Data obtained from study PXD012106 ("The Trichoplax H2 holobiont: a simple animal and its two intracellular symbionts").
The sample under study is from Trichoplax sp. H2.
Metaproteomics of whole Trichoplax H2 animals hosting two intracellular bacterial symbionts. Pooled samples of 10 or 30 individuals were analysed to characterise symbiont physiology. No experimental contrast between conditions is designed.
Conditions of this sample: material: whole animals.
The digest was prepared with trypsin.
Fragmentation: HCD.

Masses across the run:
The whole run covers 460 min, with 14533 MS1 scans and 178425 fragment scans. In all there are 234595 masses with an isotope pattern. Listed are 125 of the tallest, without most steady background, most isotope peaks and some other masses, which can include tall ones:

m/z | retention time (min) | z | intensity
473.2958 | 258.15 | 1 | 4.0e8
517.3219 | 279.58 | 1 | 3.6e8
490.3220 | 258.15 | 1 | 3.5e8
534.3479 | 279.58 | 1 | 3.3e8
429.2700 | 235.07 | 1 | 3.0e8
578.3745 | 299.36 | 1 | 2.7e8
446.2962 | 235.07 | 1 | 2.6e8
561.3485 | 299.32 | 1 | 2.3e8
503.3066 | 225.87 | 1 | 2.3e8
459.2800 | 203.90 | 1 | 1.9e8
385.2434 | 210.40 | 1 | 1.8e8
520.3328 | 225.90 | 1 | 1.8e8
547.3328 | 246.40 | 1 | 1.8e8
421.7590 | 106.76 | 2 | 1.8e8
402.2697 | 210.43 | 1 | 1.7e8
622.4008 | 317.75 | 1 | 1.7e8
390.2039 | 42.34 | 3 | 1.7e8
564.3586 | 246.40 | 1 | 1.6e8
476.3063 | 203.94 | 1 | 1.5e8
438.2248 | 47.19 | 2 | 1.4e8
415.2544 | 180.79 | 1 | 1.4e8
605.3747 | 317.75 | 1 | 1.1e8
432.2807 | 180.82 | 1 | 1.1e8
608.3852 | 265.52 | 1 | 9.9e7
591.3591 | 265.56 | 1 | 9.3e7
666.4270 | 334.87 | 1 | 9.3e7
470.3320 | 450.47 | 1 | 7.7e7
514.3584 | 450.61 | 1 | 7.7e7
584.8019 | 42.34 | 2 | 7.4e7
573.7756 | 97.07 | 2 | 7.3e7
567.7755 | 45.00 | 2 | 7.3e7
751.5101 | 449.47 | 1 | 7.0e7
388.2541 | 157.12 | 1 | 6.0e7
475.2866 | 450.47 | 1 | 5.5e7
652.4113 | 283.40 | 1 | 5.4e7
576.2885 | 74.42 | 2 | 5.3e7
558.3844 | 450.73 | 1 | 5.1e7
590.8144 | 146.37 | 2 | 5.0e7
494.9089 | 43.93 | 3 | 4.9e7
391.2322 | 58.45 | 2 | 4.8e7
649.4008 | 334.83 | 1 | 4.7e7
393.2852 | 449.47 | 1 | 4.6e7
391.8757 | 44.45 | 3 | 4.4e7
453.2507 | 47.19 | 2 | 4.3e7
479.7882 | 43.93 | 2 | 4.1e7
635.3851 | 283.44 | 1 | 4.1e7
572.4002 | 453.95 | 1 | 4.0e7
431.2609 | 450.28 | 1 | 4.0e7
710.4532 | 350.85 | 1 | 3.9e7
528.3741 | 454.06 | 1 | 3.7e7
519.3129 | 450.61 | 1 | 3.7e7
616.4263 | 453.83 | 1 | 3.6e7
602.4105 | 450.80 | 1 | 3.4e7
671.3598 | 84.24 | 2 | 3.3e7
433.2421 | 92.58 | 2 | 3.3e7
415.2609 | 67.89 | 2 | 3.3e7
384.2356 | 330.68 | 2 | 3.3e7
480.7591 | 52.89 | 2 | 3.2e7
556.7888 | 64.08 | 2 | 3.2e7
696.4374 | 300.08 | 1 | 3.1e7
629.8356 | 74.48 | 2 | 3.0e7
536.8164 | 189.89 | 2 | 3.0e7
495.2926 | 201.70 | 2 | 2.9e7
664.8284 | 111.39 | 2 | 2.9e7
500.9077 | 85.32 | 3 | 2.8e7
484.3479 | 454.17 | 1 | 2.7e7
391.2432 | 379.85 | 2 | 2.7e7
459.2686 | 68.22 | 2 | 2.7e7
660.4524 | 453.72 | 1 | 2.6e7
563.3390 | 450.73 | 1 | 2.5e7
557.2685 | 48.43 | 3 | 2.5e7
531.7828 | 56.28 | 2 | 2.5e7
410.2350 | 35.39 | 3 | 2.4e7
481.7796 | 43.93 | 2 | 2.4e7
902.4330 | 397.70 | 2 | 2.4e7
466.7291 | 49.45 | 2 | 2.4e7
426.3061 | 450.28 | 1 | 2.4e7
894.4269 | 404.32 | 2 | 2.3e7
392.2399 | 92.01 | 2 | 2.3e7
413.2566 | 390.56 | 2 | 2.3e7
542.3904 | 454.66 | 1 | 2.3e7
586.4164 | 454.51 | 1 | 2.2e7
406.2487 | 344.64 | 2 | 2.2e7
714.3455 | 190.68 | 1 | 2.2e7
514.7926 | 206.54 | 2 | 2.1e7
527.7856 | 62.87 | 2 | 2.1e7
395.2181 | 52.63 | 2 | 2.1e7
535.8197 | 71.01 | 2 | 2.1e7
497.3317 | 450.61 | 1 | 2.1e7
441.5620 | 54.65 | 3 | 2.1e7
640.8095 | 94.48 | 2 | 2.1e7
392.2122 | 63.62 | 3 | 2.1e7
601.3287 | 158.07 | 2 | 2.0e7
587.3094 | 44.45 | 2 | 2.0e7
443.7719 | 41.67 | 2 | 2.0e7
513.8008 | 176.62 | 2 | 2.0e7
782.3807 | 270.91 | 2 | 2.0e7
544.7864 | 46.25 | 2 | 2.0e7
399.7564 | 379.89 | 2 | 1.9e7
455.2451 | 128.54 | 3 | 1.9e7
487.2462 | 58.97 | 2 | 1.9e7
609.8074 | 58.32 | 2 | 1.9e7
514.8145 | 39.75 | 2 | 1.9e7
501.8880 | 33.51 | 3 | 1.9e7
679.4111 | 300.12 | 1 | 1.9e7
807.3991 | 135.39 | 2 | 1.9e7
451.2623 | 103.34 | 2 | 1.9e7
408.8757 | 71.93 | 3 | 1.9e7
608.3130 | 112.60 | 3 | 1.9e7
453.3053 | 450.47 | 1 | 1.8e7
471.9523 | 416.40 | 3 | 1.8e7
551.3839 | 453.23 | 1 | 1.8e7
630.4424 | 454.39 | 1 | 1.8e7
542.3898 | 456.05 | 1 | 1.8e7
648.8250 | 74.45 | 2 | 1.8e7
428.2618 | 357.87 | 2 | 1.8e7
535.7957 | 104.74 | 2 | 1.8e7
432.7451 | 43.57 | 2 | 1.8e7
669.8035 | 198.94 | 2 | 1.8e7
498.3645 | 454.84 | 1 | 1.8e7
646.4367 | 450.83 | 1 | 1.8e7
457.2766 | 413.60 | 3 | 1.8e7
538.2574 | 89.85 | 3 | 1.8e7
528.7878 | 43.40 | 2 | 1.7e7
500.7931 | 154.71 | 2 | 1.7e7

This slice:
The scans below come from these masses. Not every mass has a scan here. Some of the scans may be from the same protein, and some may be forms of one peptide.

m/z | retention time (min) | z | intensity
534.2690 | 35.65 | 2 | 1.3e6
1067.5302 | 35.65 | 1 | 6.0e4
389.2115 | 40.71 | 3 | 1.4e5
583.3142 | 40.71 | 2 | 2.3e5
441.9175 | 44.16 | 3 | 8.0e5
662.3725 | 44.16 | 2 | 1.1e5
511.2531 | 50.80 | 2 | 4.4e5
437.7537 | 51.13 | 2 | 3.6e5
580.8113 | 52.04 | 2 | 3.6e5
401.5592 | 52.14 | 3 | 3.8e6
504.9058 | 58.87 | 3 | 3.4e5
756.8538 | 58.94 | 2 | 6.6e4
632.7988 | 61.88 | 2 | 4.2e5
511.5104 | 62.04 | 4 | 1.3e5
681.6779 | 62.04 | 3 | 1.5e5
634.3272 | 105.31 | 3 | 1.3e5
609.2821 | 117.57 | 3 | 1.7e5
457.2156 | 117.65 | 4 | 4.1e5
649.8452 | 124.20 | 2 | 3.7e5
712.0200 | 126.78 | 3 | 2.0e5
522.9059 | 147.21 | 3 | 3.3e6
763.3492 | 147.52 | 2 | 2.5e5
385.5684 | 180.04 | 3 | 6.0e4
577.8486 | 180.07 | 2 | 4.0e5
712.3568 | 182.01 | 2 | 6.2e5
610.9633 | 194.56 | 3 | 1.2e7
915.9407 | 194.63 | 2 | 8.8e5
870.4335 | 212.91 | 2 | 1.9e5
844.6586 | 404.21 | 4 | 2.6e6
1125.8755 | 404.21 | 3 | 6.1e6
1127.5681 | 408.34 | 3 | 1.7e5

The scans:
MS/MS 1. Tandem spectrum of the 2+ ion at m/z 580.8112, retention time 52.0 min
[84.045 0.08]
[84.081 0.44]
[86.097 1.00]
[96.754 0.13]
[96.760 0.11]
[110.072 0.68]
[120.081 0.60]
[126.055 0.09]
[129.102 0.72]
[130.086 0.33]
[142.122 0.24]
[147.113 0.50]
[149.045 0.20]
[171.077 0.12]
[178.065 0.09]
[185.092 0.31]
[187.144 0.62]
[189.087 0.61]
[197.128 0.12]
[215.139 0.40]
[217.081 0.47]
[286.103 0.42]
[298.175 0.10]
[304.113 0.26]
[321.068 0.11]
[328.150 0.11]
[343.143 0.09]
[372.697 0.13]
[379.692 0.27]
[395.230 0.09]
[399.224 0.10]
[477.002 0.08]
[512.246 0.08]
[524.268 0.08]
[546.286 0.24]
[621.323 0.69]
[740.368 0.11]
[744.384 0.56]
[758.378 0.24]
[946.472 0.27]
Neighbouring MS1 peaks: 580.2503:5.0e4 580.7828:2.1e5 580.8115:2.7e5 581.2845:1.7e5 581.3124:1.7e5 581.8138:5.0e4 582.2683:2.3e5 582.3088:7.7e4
Peak annotations: 147.113 = y1 +K; 546.286 = y5; 744.384 = y7 +PT; 372.697 = y7^2+; 946.472 = y9 +TT; 524.268 = y10^2+ +T; 215.139 = b2 +IT; 129.102 = y1-H2O; 130.086 = y1-NH3; 197.128 = b2-H2O; 298.175 = b3-H2O; 399.224 = b4-H2O; 187.144 = a2; 84.081 = imm K-NH3; 86.097 = imm L/I
Proposed peptides:
- ITTTPTPTSNK (99%)
Source protein: SH3 domain-containing protein (TRIADDRAFT_59503, B3S5L2, Trichoplax adhaerens)
Apparently also in the isolation window: SESVHPETFK, 2+, precursor 580.78. Ions: 217.081 = b2; 304.113 = b3; 395.230 = y3; 621.323 = y5; 758.378 = y6

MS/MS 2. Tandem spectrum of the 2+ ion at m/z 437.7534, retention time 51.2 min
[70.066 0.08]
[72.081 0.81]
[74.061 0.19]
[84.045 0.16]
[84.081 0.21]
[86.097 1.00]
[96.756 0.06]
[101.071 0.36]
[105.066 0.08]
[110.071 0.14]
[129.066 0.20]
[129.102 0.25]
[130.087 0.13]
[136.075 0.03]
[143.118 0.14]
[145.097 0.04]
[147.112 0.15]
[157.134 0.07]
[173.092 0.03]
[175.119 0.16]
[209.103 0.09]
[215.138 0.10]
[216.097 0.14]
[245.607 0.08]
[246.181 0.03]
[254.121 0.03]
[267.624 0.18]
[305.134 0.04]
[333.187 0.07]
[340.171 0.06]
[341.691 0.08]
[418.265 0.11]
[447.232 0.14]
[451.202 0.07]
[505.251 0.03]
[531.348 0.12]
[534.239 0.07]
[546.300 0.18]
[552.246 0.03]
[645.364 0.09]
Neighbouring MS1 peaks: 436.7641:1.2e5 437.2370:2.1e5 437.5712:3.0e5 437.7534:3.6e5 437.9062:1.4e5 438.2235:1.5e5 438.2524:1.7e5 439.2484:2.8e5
Peak annotations: 147.112 = y1 +K; 246.181 = y2 +V; 418.265 = y4 +AT; 531.348 = y5 +I; 129.066 = b2 +GA; 216.097 = b3 +S; 129.102 = y1-H2O; 130.087 = y1-NH3; 101.071 = a2; 145.097 = internal AT-CO; 173.092 = internal AT; 72.081 = imm V; 74.061 = imm T; 84.045 = imm Q-NH3; 84.081 = imm K-NH3; 86.097 = imm L/I
Proposed peptides:
- GASQIATVK (99%)
Source protein: SH3 domain-containing protein (TRIADDRAFT_59503, B3S5L2, Trichoplax adhaerens)
Apparently also in the isolation window: HANQTLVVNSAR, 3+, precursor 437.24. Ions: 175.119 = y1; 209.103 = b2; 333.187 = y3; 447.232 = y4; 451.202 = b4; 546.300 = y5; 645.364 = y6

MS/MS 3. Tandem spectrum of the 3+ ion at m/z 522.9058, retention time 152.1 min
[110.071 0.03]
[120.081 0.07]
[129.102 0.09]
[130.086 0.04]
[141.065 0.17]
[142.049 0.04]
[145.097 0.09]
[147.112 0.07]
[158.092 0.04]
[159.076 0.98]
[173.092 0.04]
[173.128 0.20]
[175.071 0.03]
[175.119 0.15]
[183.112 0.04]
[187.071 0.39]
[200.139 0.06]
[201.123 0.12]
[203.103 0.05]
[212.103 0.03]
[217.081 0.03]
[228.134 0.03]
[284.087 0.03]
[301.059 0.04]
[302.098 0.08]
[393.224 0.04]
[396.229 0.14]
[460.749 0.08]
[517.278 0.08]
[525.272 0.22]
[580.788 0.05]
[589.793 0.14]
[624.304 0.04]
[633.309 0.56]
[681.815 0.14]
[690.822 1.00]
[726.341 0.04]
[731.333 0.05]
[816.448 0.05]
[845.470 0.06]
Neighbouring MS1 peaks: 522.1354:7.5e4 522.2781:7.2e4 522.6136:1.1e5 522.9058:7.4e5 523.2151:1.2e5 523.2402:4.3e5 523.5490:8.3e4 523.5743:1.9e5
Peak annotations: 175.119 = y1 +R; 393.224 = y3 +AF; 396.229 = y6^2+ +IRE; 460.749 = y7^2+ +E; 525.272 = y8^2+ +E; 589.793 = y9^2+ +E; 633.309 = y10^2+ +S; 690.822 = y11^2+ +D; 726.341 = y12^2+ +A; 187.071 = b2 +DA; 302.098 = b3 +D; 158.092 = y1-NH3; 580.788 = y9-H2O^2+; 624.304 = y10-H2O^2+; 681.815 = y11-H2O^2+; 284.087 = b3-H2O; 159.076 = a2; 217.081 = internal SE; 120.081 = imm F
Proposed peptides:
- DADSEEEIREAFR (99%)
Source protein: Calmodulin (TRIADDRAFT_37105, B3RJX8, Trichoplax adhaerens)

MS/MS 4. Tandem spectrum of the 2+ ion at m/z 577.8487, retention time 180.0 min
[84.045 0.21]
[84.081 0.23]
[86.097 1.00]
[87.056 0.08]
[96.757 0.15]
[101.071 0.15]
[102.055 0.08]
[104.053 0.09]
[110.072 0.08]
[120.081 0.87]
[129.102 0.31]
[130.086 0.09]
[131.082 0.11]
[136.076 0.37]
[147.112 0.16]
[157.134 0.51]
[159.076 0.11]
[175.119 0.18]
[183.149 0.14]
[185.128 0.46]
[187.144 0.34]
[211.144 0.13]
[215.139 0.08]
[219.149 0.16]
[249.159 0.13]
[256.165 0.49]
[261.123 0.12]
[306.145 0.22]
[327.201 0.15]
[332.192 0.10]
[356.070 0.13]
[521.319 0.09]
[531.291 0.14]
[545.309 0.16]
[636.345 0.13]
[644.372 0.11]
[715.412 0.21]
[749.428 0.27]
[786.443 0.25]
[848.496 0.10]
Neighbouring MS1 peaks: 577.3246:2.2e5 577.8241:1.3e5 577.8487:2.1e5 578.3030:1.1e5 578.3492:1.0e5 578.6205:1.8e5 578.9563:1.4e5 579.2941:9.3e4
Peak annotations: 147.112 = y1 +K; 332.192 = y3 +QG; 531.291 = y5 +AQ; 644.372 = y6 +L; 715.412 = y7 +A; 786.443 = y8 +A; 185.128 = b2 +AL; 256.165 = b3 +A; 129.102 = y1-H2O; 130.086 = y1-NH3; 157.134 = a2; 327.201 = internal ALAA; 84.045 = imm Q-NH3; 84.081 = imm K-NH3; 86.097 = imm L/I; 101.071 = imm Q
Proposed peptides:
- ALALAALAQQGK (99%)
Source protein: PX domain-containing protein (TRIADDRAFT_21611, B3RPT3, Trichoplax adhaerens)
Apparently also in the isolation window: SAFVLDAFKR, 2+, precursor 577.32. Ions: 159.076 = b2; 175.119 = y1; 306.145 = b3; 521.319 = y4; 636.345 = y5; 749.428 = y6; 848.496 = y7

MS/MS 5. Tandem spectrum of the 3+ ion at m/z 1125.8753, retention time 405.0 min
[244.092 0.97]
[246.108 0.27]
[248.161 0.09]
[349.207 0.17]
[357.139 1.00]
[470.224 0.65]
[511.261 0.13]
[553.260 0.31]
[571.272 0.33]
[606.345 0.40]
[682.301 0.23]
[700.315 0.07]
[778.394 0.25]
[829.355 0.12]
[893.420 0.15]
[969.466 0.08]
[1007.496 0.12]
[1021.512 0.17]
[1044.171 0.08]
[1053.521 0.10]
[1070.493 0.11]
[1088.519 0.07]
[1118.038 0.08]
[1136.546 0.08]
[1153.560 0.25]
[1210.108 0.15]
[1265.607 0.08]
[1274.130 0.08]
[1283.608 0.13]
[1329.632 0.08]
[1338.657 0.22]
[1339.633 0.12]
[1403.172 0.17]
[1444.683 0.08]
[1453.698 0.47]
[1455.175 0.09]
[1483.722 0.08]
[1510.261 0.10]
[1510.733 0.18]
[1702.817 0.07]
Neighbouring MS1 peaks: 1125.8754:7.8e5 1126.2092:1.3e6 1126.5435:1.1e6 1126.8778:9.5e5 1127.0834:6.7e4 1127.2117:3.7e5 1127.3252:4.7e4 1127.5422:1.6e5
Peak annotations: 248.161 = y2 +TK; 349.207 = y3 +T; 606.345 = y6 +GSI; 778.394 = y8 +GD; 893.420 = y9 +D; 1021.512 = y10 +K; 511.261 = y10^2+; 1136.546 = y11 +D; 1283.608 = y12 +F; 1483.722 = y14 +SL; 1053.521 = y19^2+; 1118.038 = y20^2+ +E; 1153.560 = y21^2+ +A; 1210.108 = y22^2+ +I; 1274.130 = y23^2+ +Q; 1338.657 = y24^2+ +E; 1403.172 = y25^2+ +E; 1453.698 = y26^2+ +T; 357.139 = b3 +[Acetyl]-ADQ; 470.224 = b4 +L; 571.272 = b5 +T; 700.315 = b6 +E; 829.355 = b7 +E; 1070.493 = b9 +QI; 1265.607 = y12-H2O; 1329.632 = y24-H2O^2+; 1444.683 = y26-H2O^2+; 553.260 = b5-H2O; 682.301 = b6-H2O; 244.092 = internal DQ
Proposed peptides:
- [Acetyl]-ADQLTEEQIAEFKEAFSLFDKDGDGSITTK (99%)
Source protein: Calmodulin (TRIADDRAFT_37105, B3RJX8, Trichoplax adhaerens)

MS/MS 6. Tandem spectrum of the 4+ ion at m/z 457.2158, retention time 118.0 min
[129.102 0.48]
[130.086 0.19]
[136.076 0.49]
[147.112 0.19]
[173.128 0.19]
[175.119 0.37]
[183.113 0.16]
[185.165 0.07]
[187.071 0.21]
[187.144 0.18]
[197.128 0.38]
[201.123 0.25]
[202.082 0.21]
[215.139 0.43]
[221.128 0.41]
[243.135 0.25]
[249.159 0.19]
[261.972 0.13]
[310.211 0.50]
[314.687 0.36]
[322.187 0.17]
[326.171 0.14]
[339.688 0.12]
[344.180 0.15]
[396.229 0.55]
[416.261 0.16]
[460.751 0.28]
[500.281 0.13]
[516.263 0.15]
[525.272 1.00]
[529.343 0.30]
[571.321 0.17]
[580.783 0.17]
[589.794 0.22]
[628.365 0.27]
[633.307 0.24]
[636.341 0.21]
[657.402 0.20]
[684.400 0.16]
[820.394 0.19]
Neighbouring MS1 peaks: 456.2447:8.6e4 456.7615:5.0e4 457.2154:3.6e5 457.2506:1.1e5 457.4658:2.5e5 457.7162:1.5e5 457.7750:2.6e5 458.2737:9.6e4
Compared with scan 3, the neutral mass is about 259.14 Da heavier. Recurring here: that scan's y1, y6^2+, y7^2+, y8^2+, y9^2+ and y10^2+.
Peak annotations: 175.119 = y1 +R; 322.187 = y2 +F; 339.688 = y5^2+ +REA; 396.229 = y6^2+ +I; 460.751 = y7^2+ +E; 525.272 = y8^2+ +E; 589.794 = y9^2+ +E; 633.307 = y10^2+ +S; 516.263 = y8-H2O^2+; 580.783 = y9-H2O^2+
Proposed peptides:
- MKDADSEEEIREAFR (99%)
Source protein: Calmodulin (TRIADDRAFT_37105, B3RJX8, Trichoplax adhaerens)

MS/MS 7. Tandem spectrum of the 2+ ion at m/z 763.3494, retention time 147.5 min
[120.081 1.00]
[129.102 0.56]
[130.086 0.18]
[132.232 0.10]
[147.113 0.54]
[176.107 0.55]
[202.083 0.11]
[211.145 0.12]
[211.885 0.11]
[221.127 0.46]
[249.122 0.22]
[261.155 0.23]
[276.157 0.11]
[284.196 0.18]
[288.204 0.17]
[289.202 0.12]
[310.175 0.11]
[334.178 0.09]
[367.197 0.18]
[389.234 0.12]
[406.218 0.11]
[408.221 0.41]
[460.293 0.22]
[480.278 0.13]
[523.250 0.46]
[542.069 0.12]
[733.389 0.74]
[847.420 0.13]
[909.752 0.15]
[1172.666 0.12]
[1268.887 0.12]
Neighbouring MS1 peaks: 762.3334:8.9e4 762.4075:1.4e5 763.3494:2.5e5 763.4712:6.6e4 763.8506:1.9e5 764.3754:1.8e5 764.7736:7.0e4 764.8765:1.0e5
Peak annotations: 147.113 = y1 +K; 261.155 = y2 +N; 408.221 = y3 +F; 523.250 = y4 +D; 733.389 = y6 +PI; 367.197 = y6^2+; 847.420 = y7 +N; 249.122 = b2 +FT; 129.102 = y1-H2O; 130.086 = y1-NH3; 221.127 = a2; 202.083 = internal NS; 211.145 = internal PI; 120.081 = imm F
Proposed peptides:
- FTDNNSNPIDFNK (99%)
Source protein: SH3 domain-containing protein (TRIADDRAFT_59503, B3S5L2, Trichoplax adhaerens)

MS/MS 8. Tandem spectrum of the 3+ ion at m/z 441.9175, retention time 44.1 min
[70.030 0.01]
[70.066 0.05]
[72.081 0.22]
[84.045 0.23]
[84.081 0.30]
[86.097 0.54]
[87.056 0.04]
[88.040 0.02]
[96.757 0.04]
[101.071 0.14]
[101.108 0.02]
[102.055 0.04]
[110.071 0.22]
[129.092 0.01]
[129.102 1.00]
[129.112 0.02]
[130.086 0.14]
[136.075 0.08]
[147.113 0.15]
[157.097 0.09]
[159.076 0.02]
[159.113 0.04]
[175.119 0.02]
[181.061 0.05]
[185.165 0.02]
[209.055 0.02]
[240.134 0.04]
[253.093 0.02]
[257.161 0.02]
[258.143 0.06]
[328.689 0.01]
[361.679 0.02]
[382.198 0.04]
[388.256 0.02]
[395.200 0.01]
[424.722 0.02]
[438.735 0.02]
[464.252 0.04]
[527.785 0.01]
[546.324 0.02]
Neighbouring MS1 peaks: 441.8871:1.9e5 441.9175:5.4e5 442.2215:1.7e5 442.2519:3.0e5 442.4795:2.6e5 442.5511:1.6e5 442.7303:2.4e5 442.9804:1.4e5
Peak annotations: 147.113 = y1 +K; 388.256 = y3 +LQ; 546.324 = y5 +SA; 527.785 = y9^2+; 157.097 = b2 +GV; 130.086 = y1-NH3; 257.161 = y2-H2O; 258.143 = y2-NH3; 328.689 = y6-H2O^2+; 129.102 = a2; 159.076 = internal SA; 253.093 = internal DH; 72.081 = imm V; 84.045 = imm Q-NH3; 84.081 = imm K-NH3; 86.097 = imm L/I; 88.040 = imm D; 101.071 = imm Q; 101.108 = imm K; 110.071 = imm H
Proposed peptides:
- GVIKDHQSALQK (90%)
Source protein: PX domain-containing protein (TRIADDRAFT_21611, B3RPT3, Trichoplax adhaerens)

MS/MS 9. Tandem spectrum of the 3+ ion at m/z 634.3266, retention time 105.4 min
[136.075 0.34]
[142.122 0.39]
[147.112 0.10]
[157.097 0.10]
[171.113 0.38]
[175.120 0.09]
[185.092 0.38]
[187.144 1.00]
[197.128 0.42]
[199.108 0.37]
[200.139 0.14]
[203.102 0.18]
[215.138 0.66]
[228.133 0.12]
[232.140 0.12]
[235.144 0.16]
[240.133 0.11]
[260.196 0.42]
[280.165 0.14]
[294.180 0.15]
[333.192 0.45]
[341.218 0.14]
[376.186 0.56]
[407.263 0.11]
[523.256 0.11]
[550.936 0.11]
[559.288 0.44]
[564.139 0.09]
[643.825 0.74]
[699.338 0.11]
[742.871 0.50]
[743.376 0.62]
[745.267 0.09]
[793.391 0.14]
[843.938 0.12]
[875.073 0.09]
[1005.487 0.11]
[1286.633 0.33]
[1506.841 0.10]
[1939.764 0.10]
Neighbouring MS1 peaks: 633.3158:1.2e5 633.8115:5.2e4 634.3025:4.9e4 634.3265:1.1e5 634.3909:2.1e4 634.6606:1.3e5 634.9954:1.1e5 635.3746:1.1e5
Relative to scan 1, the neutral mass is about 740.35 Da heavier. Recurring here: that scan's b2 and y1. Moved by the same mass, divided by the ion's charge: that scan's y5 to 1286.633 (y11 here), y7^2+ to 742.871 (y13^2+ here).
Peak annotations: 147.112 = y1 +K; 333.192 = y2 +W; 559.288 = y4 +PE; 1286.633 = y11; 643.825 = y11^2+; 742.871 = y13^2+ +PT; 793.391 = y14^2+ +T; 215.138 = b2 +IT; 197.128 = b2-H2O; 187.144 = a2; 171.113 = internal TP-CO; 185.092 = internal TT-H2O; 199.108 = internal TP; 200.139 = internal KA; 203.102 = internal TT; 743.376 = y13^2+ 13C
Proposed peptides:
- ITTTPTPTSNKAEPEWK (90%)
Source protein: SH3 domain-containing protein (TRIADDRAFT_59503, B3S5L2, Trichoplax adhaerens)

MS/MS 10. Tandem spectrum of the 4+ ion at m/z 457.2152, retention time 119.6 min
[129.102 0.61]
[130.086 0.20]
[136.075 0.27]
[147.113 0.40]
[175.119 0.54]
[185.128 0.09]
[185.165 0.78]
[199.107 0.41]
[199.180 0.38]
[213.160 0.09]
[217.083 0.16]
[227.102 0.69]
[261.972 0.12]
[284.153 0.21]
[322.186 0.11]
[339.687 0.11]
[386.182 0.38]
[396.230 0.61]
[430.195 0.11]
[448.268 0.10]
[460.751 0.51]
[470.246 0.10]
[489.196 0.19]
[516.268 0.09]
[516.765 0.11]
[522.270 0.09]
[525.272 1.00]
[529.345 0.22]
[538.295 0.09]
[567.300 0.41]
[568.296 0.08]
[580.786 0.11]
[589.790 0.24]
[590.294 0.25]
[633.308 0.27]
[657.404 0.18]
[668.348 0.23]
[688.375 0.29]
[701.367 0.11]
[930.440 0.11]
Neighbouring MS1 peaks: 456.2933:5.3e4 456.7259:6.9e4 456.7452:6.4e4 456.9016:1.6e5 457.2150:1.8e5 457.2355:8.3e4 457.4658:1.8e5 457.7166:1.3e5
The same precursor as scan 6, but 2 min later. The peaks in common include that scan's y1, y2, y5^2+, y6^2+, y7^2+, y8^2+, y9^2+ and y10^2+.
Peak annotations: 175.119 = y1 +R; 322.186 = y2 +F; 522.270 = y4 +EA; 339.687 = y5^2+ +R; 396.230 = y6^2+ +I; 460.751 = y7^2+ +E; 525.272 = y8^2+ +E; 589.790 = y9^2+ +E; 633.308 = y10^2+ +S; 516.268 = y8-H2O^2+; 580.786 = y9-H2O^2+; 430.195 = internal KDAD; 516.765 = y8-H2O^2+ 13C; 590.294 = y9^2+ 13C
Proposed peptides:
- MKDADSEEEIREAFR (99%)
Source protein: Calmodulin (TRIADDRAFT_37105, B3RJX8, Trichoplax adhaerens)

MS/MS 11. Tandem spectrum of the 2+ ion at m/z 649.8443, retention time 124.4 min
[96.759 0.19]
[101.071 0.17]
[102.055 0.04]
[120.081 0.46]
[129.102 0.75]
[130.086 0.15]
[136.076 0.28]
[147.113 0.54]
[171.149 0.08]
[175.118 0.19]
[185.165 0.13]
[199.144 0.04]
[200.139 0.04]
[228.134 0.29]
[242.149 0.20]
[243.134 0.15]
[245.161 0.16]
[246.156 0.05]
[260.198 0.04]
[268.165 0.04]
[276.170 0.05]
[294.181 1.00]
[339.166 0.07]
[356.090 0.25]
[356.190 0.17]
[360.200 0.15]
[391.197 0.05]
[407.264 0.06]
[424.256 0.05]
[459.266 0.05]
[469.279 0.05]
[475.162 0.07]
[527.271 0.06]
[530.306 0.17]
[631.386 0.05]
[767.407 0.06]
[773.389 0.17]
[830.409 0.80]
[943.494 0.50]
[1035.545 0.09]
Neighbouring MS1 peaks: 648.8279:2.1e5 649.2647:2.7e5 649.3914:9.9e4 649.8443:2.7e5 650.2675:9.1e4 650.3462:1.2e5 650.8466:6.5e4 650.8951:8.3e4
Peak annotations: 175.118 = y1 +R; 246.156 = y2 +A; 360.200 = y3 +N; 459.266 = y4 +V; 530.306 = y5 +A; 773.389 = y7 +NE; 830.409 = y8 +G; 943.494 = y9 +L; 228.134 = b3 +GGL; 356.190 = b4 +Q; 469.279 = b5 +L; 527.271 = y10-H2O^2+; 339.166 = b4-NH3; 200.139 = a3; 101.071 = imm Q; 102.055 = imm E
Proposed peptides:
- GGLQLGNEAVNAR (99%)
Source protein: SH3 domain-containing protein (TRIADDRAFT_59503, B3S5L2, Trichoplax adhaerens)

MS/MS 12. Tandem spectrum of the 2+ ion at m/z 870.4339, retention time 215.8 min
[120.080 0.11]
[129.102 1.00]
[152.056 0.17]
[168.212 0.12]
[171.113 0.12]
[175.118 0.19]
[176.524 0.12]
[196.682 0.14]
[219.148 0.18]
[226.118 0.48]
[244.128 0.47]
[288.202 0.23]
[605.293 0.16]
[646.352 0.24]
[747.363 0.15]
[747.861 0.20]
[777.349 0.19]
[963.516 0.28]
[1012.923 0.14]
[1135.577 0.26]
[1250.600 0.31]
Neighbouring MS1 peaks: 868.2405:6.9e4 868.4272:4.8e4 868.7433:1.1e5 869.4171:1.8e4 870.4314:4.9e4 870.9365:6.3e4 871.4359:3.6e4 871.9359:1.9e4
Peak annotations: -
Proposed peptides: not identified

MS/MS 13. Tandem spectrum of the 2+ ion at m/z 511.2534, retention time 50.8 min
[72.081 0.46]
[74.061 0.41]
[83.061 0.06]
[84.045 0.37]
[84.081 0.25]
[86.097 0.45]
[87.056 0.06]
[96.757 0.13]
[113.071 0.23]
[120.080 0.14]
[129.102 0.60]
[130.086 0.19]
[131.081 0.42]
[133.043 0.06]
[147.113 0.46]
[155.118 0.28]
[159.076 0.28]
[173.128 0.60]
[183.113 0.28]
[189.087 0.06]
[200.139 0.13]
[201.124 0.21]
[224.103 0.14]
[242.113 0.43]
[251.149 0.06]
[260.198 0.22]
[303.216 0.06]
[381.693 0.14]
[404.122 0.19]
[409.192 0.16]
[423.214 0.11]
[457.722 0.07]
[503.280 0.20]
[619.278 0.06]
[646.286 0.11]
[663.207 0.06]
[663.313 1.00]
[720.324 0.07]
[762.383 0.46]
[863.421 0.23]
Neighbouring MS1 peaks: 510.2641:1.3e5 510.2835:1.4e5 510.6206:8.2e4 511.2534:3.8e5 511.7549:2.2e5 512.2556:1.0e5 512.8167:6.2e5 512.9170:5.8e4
Peak annotations: 147.113 = y1 +K; 260.198 = y2 +I; 503.280 = y4 +NE; 663.313 = y5 +C[Carbamidomethyl]; 762.383 = y6 +V; 381.693 = y6^2+; 863.421 = y7 +T; 159.076 = b2 +AS; 129.102 = y1-H2O; 130.086 = y1-NH3; 646.286 = y5-NH3; 423.214 = y7-H2O^2+; 242.113 = b3-H2O; 131.081 = a2; 173.128 = internal TV-CO; 183.113 = internal TV-H2O; 189.087 = internal ST; 201.124 = internal TV; 404.122 = internal C[Carbamidomethyl]NE; 72.081 = imm V; 74.061 = imm T; 84.045 = imm E-H2O; 84.081 = imm K-NH3; 86.097 = imm L/I; 87.056 = imm N; 133.043 = imm C(cam)
Proposed peptides:
- ASTVC[Carbamidomethyl]NEIK (99%)
Source protein: SH3 domain-containing protein (TRIADDRAFT_59503, B3S5L2, Trichoplax adhaerens)

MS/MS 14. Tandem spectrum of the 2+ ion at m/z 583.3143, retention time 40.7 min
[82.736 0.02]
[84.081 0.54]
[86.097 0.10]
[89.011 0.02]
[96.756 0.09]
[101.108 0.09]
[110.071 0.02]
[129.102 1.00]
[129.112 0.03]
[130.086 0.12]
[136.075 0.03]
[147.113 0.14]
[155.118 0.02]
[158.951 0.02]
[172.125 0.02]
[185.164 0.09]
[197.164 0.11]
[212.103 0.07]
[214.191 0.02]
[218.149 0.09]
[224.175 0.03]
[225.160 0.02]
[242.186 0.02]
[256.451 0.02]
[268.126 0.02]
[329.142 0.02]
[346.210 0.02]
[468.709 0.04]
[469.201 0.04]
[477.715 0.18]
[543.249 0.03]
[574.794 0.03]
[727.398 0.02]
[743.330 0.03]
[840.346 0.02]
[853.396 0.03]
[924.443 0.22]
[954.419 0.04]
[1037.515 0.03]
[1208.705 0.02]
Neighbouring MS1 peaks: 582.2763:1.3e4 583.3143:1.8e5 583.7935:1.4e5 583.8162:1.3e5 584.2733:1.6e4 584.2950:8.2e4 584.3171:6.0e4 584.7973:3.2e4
Peak annotations: 147.113 = y1 +K; 218.149 = y2 +A; 346.210 = y4 +GA; 853.396 = y8; 924.443 = y9 +A; 1037.515 = y10 +I; 242.186 = b2 +KI; 129.102 = y1-H2O; 130.086 = y1-NH3; 224.175 = b2-H2O; 225.160 = b2-NH3; 101.108 = a1; 214.191 = a2; 574.794 = precursor-NH3^2+; 84.081 = imm K-NH3; 86.097 = imm L/I; 136.075 = imm Y
Proposed peptides:
- KIAEQSYGAAK (99%)
Source protein: SH3 domain-containing protein (TRIADDRAFT_59503, B3S5L2, Trichoplax adhaerens)

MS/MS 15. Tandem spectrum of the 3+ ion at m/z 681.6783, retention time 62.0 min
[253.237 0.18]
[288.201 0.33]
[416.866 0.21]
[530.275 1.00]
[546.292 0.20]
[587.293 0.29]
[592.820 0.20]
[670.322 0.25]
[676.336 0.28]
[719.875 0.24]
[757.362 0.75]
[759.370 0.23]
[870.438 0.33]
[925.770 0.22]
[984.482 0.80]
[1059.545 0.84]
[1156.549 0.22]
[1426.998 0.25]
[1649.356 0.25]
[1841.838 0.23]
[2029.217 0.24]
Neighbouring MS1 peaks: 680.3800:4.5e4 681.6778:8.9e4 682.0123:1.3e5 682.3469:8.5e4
Peak annotations: 288.201 = y2 +IR; 546.292 = y4 +EE; 1059.545 = y9; 530.275 = y9^2+; 587.293 = y10^2+ +N; 670.322 = b6; 757.362 = b7 +S; 870.438 = b8 +I; 984.482 = b9 +N; 1156.549 = y10-NH3
Proposed peptides:
- NRNEVGSINPNSSKEEIR (90%)
Source protein: SH3 domain-containing protein (TRIADDRAFT_59503, B3S5L2, Trichoplax adhaerens)

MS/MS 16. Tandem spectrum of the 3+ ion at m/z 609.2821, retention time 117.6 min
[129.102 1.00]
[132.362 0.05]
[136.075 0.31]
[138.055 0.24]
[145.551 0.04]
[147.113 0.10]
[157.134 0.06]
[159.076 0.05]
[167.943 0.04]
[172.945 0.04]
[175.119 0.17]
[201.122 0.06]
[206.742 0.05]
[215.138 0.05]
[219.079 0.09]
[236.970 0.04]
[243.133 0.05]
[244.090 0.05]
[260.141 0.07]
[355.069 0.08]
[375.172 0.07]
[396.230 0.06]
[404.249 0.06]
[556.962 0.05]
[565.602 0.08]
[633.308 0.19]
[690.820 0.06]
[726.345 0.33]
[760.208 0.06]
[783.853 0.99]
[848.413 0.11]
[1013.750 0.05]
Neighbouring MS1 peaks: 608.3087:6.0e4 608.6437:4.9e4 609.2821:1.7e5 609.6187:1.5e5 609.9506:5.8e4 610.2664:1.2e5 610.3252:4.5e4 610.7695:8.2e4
The same neutral mass as scan 10, in a different charge state, but 2 min earlier. Shared peaks include scan 10's y1, y6^2+ and y10^2+.
Peak annotations: 175.119 = y1 +R; 396.230 = y6^2+; 633.308 = y10^2+; 690.820 = y11^2+ +D; 726.345 = y12^2+ +A; 783.853 = y13^2+ +D; 565.602 = y14^3+ +K; 260.141 = b2 +MK; 375.172 = b3 +D; 215.138 = internal EI-CO; 243.133 = internal EI
Proposed peptides:
- MKDADSEEEIREAFR (90%)
Source protein: Calmodulin (TRIADDRAFT_37105, B3RJX8, Trichoplax adhaerens)

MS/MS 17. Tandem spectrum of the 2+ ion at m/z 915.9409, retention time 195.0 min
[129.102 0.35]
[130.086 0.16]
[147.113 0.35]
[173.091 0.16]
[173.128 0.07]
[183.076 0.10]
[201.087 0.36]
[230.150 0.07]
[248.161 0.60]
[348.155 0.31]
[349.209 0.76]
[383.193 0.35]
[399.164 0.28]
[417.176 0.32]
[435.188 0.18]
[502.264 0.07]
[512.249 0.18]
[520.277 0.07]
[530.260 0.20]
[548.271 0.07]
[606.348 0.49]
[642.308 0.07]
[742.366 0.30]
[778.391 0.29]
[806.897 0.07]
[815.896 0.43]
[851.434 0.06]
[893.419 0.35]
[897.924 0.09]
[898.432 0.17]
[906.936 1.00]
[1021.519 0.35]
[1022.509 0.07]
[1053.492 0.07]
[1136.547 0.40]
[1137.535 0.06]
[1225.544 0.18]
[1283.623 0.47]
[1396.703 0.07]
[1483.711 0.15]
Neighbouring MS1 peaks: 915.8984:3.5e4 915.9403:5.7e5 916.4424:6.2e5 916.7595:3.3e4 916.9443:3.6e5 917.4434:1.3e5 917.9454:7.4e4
Against scan 5, this peptide measures about 1544.74 Da lighter. The peaks in common include scan 5's y3, y6, y8, y9, y10, y11, y12 and y14.
Peak annotations: 147.113 = y1 +K; 248.161 = y2 +T; 349.209 = y3 +T; 606.348 = y6 +GSI; 778.391 = y8 +GD; 893.419 = y9 +D; 1021.519 = y10 +K; 1136.547 = y11 +D; 1283.623 = y12 +F; 642.308 = y12^2+; 1396.703 = y13 +L; 1483.711 = y14 +S; 742.366 = y14^2+; 815.896 = y15^2+ +F; 851.434 = y16^2+ +A; 201.087 = b2 +EA; 348.155 = b3 +F; 435.188 = b4 +S; 548.271 = b5 +L; 1053.492 = b9; 1225.544 = b11 +GD; 129.102 = y1-H2O; 130.086 = y1-NH3; 230.150 = y2-H2O; 502.264 = y10-H2O^2+; 806.897 = y15-H2O^2+; 183.076 = b2-H2O; 417.176 = b4-H2O; 530.260 = b5-H2O; 173.091 = a2; 520.277 = a5; 906.936 = precursor-H2O^2+
Proposed peptides:
- EAFSLFDKDGDGSITTK (99%)
Source protein: Calmodulin (TRIADDRAFT_37105, B3RJX8, Trichoplax adhaerens)

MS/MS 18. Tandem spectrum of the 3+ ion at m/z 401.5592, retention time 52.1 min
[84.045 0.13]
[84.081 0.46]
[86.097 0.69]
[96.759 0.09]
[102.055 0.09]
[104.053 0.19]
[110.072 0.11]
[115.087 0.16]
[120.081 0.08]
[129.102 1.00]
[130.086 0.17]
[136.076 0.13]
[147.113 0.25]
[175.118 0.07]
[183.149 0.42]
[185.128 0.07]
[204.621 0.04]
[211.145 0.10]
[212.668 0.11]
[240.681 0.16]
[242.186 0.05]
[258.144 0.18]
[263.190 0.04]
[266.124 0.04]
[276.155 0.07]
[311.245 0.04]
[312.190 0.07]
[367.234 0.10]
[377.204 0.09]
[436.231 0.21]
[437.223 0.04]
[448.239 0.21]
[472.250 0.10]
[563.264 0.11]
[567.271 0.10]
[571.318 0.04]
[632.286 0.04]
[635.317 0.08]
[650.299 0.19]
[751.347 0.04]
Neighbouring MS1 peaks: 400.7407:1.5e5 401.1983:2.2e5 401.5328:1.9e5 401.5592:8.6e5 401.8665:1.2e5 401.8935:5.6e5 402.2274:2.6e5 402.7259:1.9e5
Peak annotations: -
Proposed peptides: no peptide assigned

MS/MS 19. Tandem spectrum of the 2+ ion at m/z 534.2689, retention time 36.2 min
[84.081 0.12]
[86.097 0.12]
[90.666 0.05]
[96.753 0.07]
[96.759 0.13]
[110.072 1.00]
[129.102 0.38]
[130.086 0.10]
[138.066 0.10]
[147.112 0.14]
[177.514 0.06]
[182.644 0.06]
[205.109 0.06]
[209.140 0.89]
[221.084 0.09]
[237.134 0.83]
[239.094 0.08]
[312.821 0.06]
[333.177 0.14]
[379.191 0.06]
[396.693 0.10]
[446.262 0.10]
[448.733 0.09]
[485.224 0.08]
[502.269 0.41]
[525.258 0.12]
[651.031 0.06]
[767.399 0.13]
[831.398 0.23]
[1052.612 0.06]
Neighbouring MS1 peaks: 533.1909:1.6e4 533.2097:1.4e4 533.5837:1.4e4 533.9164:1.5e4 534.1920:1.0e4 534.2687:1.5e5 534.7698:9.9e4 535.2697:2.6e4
Peak annotations: 147.112 = y1 +K; 333.177 = y3 +GE; 446.262 = y4 +L; 831.398 = y7 +M[Oxidation]TH; 237.134 = b2 +HV; 485.224 = b4 +M[Oxidation]T; 396.693 = b7^2+ +HLG; 129.102 = y1-H2O; 130.086 = y1-NH3; 767.399 = y7-CH4SO; 209.140 = a2; 502.269 = precursor-CH4SO^2+; 525.258 = precursor-H2O^2+; 84.081 = imm K-NH3; 86.097 = imm L/I; 110.072 = imm H
Proposed peptides:
- HVM[Oxidation]THLGEK (99%)
Source protein: Calmodulin (TRIADDRAFT_37105, B3RJX8, Trichoplax adhaerens)

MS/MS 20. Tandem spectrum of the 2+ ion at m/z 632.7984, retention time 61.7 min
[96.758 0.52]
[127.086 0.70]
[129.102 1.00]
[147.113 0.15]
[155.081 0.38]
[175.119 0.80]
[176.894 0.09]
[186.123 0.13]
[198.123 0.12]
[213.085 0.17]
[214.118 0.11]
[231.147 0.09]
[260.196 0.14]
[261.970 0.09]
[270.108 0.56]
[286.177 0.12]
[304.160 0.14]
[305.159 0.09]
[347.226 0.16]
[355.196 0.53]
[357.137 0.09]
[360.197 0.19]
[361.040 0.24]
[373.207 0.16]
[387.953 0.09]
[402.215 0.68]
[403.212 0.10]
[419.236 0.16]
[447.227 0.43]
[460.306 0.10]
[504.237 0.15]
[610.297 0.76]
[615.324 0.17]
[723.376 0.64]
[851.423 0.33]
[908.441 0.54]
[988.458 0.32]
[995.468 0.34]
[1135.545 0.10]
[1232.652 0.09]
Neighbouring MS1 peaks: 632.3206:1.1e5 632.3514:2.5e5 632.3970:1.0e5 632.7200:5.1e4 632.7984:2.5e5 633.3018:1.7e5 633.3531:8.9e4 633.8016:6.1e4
Peak annotations: 175.119 = y1 +R; 360.197 = y3 +GQ; 447.227 = y4 +S; 610.297 = y5 +Y; 723.376 = y6 +I; 851.423 = y7 +Q; 908.441 = y8 +G; 995.468 = y9 +S; 155.081 = b2 +GP; 270.108 = b3 +D; 357.137 = b4 +S; 127.086 = a2; 213.085 = internal PD
Proposed peptides:
- GPDSGQIYSGQR (99%)
Source protein: GOLD domain-containing protein (TRIADDRAFT_38242, B3S7R9, Trichoplax adhaerens)

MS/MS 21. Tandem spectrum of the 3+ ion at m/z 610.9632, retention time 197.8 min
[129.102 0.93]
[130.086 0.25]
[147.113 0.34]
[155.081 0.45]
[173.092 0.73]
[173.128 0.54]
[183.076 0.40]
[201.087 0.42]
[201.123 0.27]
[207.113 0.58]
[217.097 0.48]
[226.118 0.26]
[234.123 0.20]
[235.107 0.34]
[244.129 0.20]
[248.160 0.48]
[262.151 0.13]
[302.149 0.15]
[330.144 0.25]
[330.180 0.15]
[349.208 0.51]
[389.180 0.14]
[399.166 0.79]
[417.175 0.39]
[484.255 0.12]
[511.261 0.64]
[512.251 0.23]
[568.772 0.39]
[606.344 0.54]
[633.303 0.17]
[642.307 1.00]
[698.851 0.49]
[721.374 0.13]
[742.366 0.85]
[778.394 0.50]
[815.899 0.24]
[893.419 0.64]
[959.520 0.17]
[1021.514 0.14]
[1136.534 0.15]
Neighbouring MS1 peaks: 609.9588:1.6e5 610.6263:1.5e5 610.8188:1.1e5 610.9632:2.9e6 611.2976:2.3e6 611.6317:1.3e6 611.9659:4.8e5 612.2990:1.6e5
The same neutral mass as scan 17, at another charge, but 3 min later. The peaks in common include scan 17's y6, y8, y9, y10, y11, y12^2+, y14^2+ and y15^2+.
Peak annotations: 147.113 = y1 +K; 248.160 = y2 +T; 349.208 = y3 +T; 606.344 = y6 +GSI; 721.374 = y7 +D; 778.394 = y8 +G; 893.419 = y9 +D; 1021.514 = y10 +K; 511.261 = y10^2+; 1136.534 = y11 +D; 568.772 = y11^2+; 642.307 = y12^2+ +F; 698.851 = y13^2+ +L; 742.366 = y14^2+ +S; 815.899 = y15^2+ +F; 201.087 = b2 +EA; 129.102 = y1-H2O; 130.086 = y1-NH3; 633.303 = y12-H2O^2+; 183.076 = b2-H2O; 330.144 = b3-H2O; 417.175 = b4-H2O; 173.092 = a2; 173.128 = internal SL-CO; 201.123 = internal SL; 207.113 = internal FS-CO; 217.097 = internal FS-H2O; 235.107 = internal FS; 244.129 = internal DK
Proposed peptides:
- EAFSLFDKDGDGSITTK (99%)
Source protein: Calmodulin (TRIADDRAFT_37105, B3RJX8, Trichoplax adhaerens)

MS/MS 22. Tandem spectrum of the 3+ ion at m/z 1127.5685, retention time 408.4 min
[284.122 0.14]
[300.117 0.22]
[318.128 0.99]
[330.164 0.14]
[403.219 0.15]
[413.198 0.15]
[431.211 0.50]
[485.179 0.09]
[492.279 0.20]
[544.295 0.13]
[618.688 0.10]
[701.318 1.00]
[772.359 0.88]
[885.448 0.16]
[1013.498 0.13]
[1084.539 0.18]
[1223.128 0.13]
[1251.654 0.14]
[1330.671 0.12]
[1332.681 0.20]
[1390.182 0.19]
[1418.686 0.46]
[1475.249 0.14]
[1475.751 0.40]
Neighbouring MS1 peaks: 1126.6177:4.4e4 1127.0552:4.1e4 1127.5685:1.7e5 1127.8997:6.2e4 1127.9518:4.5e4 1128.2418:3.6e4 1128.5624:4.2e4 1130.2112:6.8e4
Peak annotations: 701.318 = y6; 772.359 = y7 +A; 885.448 = y8 +I; 1013.498 = y9 +Q; 1084.539 = y10 +A; 1332.681 = y24^2+; 1390.182 = y25^2+ +D; 1418.686 = y26^2+ +G; 1475.249 = y27^2+ +L; 318.128 = b3 +TTD; 431.211 = b4 +L; 544.295 = b5 +L; 300.117 = b3-H2O; 413.198 = b4-H2O; 403.219 = a4; 284.122 = internal PGE; 330.164 = internal TDL; 1475.751 = y27^2+ 13C
Proposed peptides:
- TTDLLGDYGGFELLSLTKEELAQIAPGEENR selected as M+1 (90%)
Source protein: SH3 domain-containing protein (TRIADDRAFT_59503, B3S5L2, Trichoplax adhaerens)

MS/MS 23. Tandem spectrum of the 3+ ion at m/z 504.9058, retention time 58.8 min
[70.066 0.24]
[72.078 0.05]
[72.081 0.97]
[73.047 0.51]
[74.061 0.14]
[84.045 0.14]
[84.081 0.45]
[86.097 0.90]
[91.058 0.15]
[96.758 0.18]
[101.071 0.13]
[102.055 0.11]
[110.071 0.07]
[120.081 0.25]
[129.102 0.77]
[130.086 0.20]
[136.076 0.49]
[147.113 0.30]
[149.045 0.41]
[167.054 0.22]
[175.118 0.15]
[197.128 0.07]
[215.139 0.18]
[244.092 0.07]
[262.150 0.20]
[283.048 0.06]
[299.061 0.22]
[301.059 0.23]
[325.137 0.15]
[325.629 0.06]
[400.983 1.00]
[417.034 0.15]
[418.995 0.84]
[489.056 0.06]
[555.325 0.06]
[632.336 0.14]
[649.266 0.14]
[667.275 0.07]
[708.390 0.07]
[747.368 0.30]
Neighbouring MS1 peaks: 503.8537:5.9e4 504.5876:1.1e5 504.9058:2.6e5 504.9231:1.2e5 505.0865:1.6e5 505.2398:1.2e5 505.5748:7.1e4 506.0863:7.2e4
Peak annotations: 175.118 = y1 +R; 262.150 = y2 +S; 632.336 = y5 +QLE; 747.368 = y6 +D; 667.275 = b7; 649.266 = b7-H2O; 325.137 = b7-H2O^2+; 325.629 = b7-NH3^2+; 72.081 = imm V; 74.061 = imm T; 84.045 = imm E-H2O; 86.097 = imm L/I; 101.071 = imm Q; 102.055 = imm E; 110.071 = imm H
Proposed peptides:
- GHEAGNTVDQLESR (90%)
Source protein: PX domain-containing protein (TRIADDRAFT_21611, B3RPT3, Trichoplax adhaerens)

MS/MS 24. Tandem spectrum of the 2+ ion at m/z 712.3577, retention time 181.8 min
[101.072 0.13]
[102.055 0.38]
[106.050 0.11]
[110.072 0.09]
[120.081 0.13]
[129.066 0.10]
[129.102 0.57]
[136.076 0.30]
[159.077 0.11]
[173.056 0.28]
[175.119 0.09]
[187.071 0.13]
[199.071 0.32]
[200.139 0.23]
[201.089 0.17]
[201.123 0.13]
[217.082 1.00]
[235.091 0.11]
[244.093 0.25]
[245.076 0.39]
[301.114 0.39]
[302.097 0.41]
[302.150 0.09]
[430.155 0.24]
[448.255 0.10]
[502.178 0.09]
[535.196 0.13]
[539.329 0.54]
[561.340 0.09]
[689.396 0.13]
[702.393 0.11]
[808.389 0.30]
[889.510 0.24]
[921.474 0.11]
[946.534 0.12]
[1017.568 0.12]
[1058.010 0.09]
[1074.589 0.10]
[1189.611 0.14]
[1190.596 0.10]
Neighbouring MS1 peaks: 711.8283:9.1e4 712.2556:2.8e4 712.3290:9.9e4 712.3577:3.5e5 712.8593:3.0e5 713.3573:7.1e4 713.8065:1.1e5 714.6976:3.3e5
Peak annotations: 106.050 = y1 +S; 235.091 = y2 +E; 535.196 = y6; 200.139 = b2 +KA; 448.255 = b4 +TF; 561.340 = b5 +L; 689.396 = b6 +Q; 889.510 = b8 +SL; 946.534 = b9 +G; 1017.568 = b10 +A; 1074.589 = b11 +G; 1189.611 = b12 +D; 217.082 = y2-H2O; 244.093 = internal AGD; 301.114 = internal GAGD; 302.097 = internal GDE; 101.072 = imm Q; 102.055 = imm E; 120.081 = imm F
Proposed peptides:
- KATFLQSLGAGDES (75%)

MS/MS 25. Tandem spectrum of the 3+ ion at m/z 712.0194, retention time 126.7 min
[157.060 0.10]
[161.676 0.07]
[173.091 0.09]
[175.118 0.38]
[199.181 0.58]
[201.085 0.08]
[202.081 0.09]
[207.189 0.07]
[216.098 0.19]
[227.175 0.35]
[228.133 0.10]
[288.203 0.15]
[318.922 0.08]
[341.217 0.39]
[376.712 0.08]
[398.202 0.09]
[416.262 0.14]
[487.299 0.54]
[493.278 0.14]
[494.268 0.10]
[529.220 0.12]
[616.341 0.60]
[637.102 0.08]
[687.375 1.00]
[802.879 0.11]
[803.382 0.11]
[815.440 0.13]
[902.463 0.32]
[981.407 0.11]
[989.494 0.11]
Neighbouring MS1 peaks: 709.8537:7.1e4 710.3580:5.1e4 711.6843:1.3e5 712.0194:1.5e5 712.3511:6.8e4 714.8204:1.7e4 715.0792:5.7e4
Peak annotations: 175.118 = y1 +R; 288.203 = y2 +L; 416.262 = y3 +Q; 487.299 = y4 +A; 616.341 = y5 +E; 687.375 = y6 +A; 815.440 = y7 +Q; 902.463 = y8 +S; 989.494 = y9 +S; 802.879 = y15^2+; 227.175 = b2 +IL; 341.217 = b3 +N; 199.181 = a2; 173.091 = internal AE-CO; 201.085 = internal AE; 202.081 = internal NS; 216.098 = internal SQ; 228.133 = internal LN; 803.382 = y15^2+ 13C
Proposed peptides:
- ILNSTPSTENSSSQAEAQLR selected as M+1 (99%)
Source protein: SH3 domain-containing protein (TRIADDRAFT_59503, B3S5L2, Trichoplax adhaerens)

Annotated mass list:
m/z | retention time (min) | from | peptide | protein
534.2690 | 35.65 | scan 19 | HVM[Oxidation]THLGEK | Calmodulin (B3RJX8)
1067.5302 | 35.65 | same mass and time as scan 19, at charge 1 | HVM[Oxidation]THLGEK | Calmodulin (B3RJX8)
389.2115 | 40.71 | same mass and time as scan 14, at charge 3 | KIAEQSYGAAK | SH3 domain-containing protein (B3S5L2)
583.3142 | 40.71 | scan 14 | KIAEQSYGAAK | SH3 domain-containing protein (B3S5L2)
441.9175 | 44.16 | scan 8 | GVIKDHQSALQK | PX domain-containing protein (B3RPT3)
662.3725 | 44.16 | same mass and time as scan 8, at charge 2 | GVIKDHQSALQK | PX domain-containing protein (B3RPT3)
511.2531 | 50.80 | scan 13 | ASTVC[Carbamidomethyl]NEIK | SH3 domain-containing protein (B3S5L2)
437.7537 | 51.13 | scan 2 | GASQIATVK | SH3 domain-containing protein (B3S5L2)
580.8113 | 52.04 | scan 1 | ITTTPTPTSNK | SH3 domain-containing protein (B3S5L2)
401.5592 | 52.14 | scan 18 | unlabelled | -
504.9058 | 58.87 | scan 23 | GHEAGNTVDQLESR | PX domain-containing protein (B3RPT3)
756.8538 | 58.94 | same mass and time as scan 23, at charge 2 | GHEAGNTVDQLESR | PX domain-containing protein (B3RPT3)
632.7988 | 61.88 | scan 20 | GPDSGQIYSGQR | GOLD domain-containing protein (B3S7R9)
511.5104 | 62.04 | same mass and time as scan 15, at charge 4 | NRNEVGSINPNSSKEEIR | SH3 domain-containing protein (B3S5L2)
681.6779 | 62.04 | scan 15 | NRNEVGSINPNSSKEEIR | SH3 domain-containing protein (B3S5L2)
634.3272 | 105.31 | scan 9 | ITTTPTPTSNKAEPEWK | SH3 domain-containing protein (B3S5L2)
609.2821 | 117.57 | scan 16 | MKDADSEEEIREAFR | Calmodulin (B3RJX8)
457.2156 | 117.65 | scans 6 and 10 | MKDADSEEEIREAFR | Calmodulin (B3RJX8)
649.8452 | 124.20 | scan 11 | GGLQLGNEAVNAR | SH3 domain-containing protein (B3S5L2)
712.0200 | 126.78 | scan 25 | ILNSTPSTENSSSQAEAQLR selected as M+1 | SH3 domain-containing protein (B3S5L2)
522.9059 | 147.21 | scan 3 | DADSEEEIREAFR | Calmodulin (B3RJX8)
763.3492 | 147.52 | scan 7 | FTDNNSNPIDFNK | SH3 domain-containing protein (B3S5L2)
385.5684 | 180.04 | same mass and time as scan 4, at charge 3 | ALALAALAQQGK | PX domain-containing protein (B3RPT3)
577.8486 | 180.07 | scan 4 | ALALAALAQQGK | PX domain-containing protein (B3RPT3)
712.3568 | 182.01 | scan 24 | KATFLQSLGAGDES (uncertain) | -
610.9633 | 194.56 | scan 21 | EAFSLFDKDGDGSITTK | Calmodulin (B3RJX8)
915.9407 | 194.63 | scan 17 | EAFSLFDKDGDGSITTK | Calmodulin (B3RJX8)
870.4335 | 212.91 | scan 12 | unlabelled | -
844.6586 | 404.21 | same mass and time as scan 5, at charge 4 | [Acetyl]-ADQLTEEQIAEFKEAFSLFDKDGDGSITTK | Calmodulin (B3RJX8)
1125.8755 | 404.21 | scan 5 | [Acetyl]-ADQLTEEQIAEFKEAFSLFDKDGDGSITTK | Calmodulin (B3RJX8)
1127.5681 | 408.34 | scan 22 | TTDLLGDYGGFELLSLTKEELAQIAPGEENR selected as M+1 | SH3 domain-containing protein (B3S5L2)

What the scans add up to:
- Scans 1, 2, 7, 9, 11, 13, 14, 15, 22 and 25: 10 peptides of SH3 domain-containing protein (TRIADDRAFT_59503, B3S5L2, Trichoplax adhaerens). These scans cover residues 53-76, 212-220, 332-344, 616-624, 824-841, 853-883, 924-940 and 1009-1028 of its 1305 residues.
- Scans 3, 5, 6, 10, 16, 17, 19 and 21: 5 peptides of Calmodulin (TRIADDRAFT_37105, B3RJX8, Trichoplax adhaerens). These scans cover residues 2-31, 77-91 and 108-116 of its 149 residues.
- Scans 4, 8 and 23: 3 peptides of PX domain-containing protein (TRIADDRAFT_21611, B3RPT3, Trichoplax adhaerens). These scans cover residues 71-82, 394-405 and 420-433 of its 492 residues.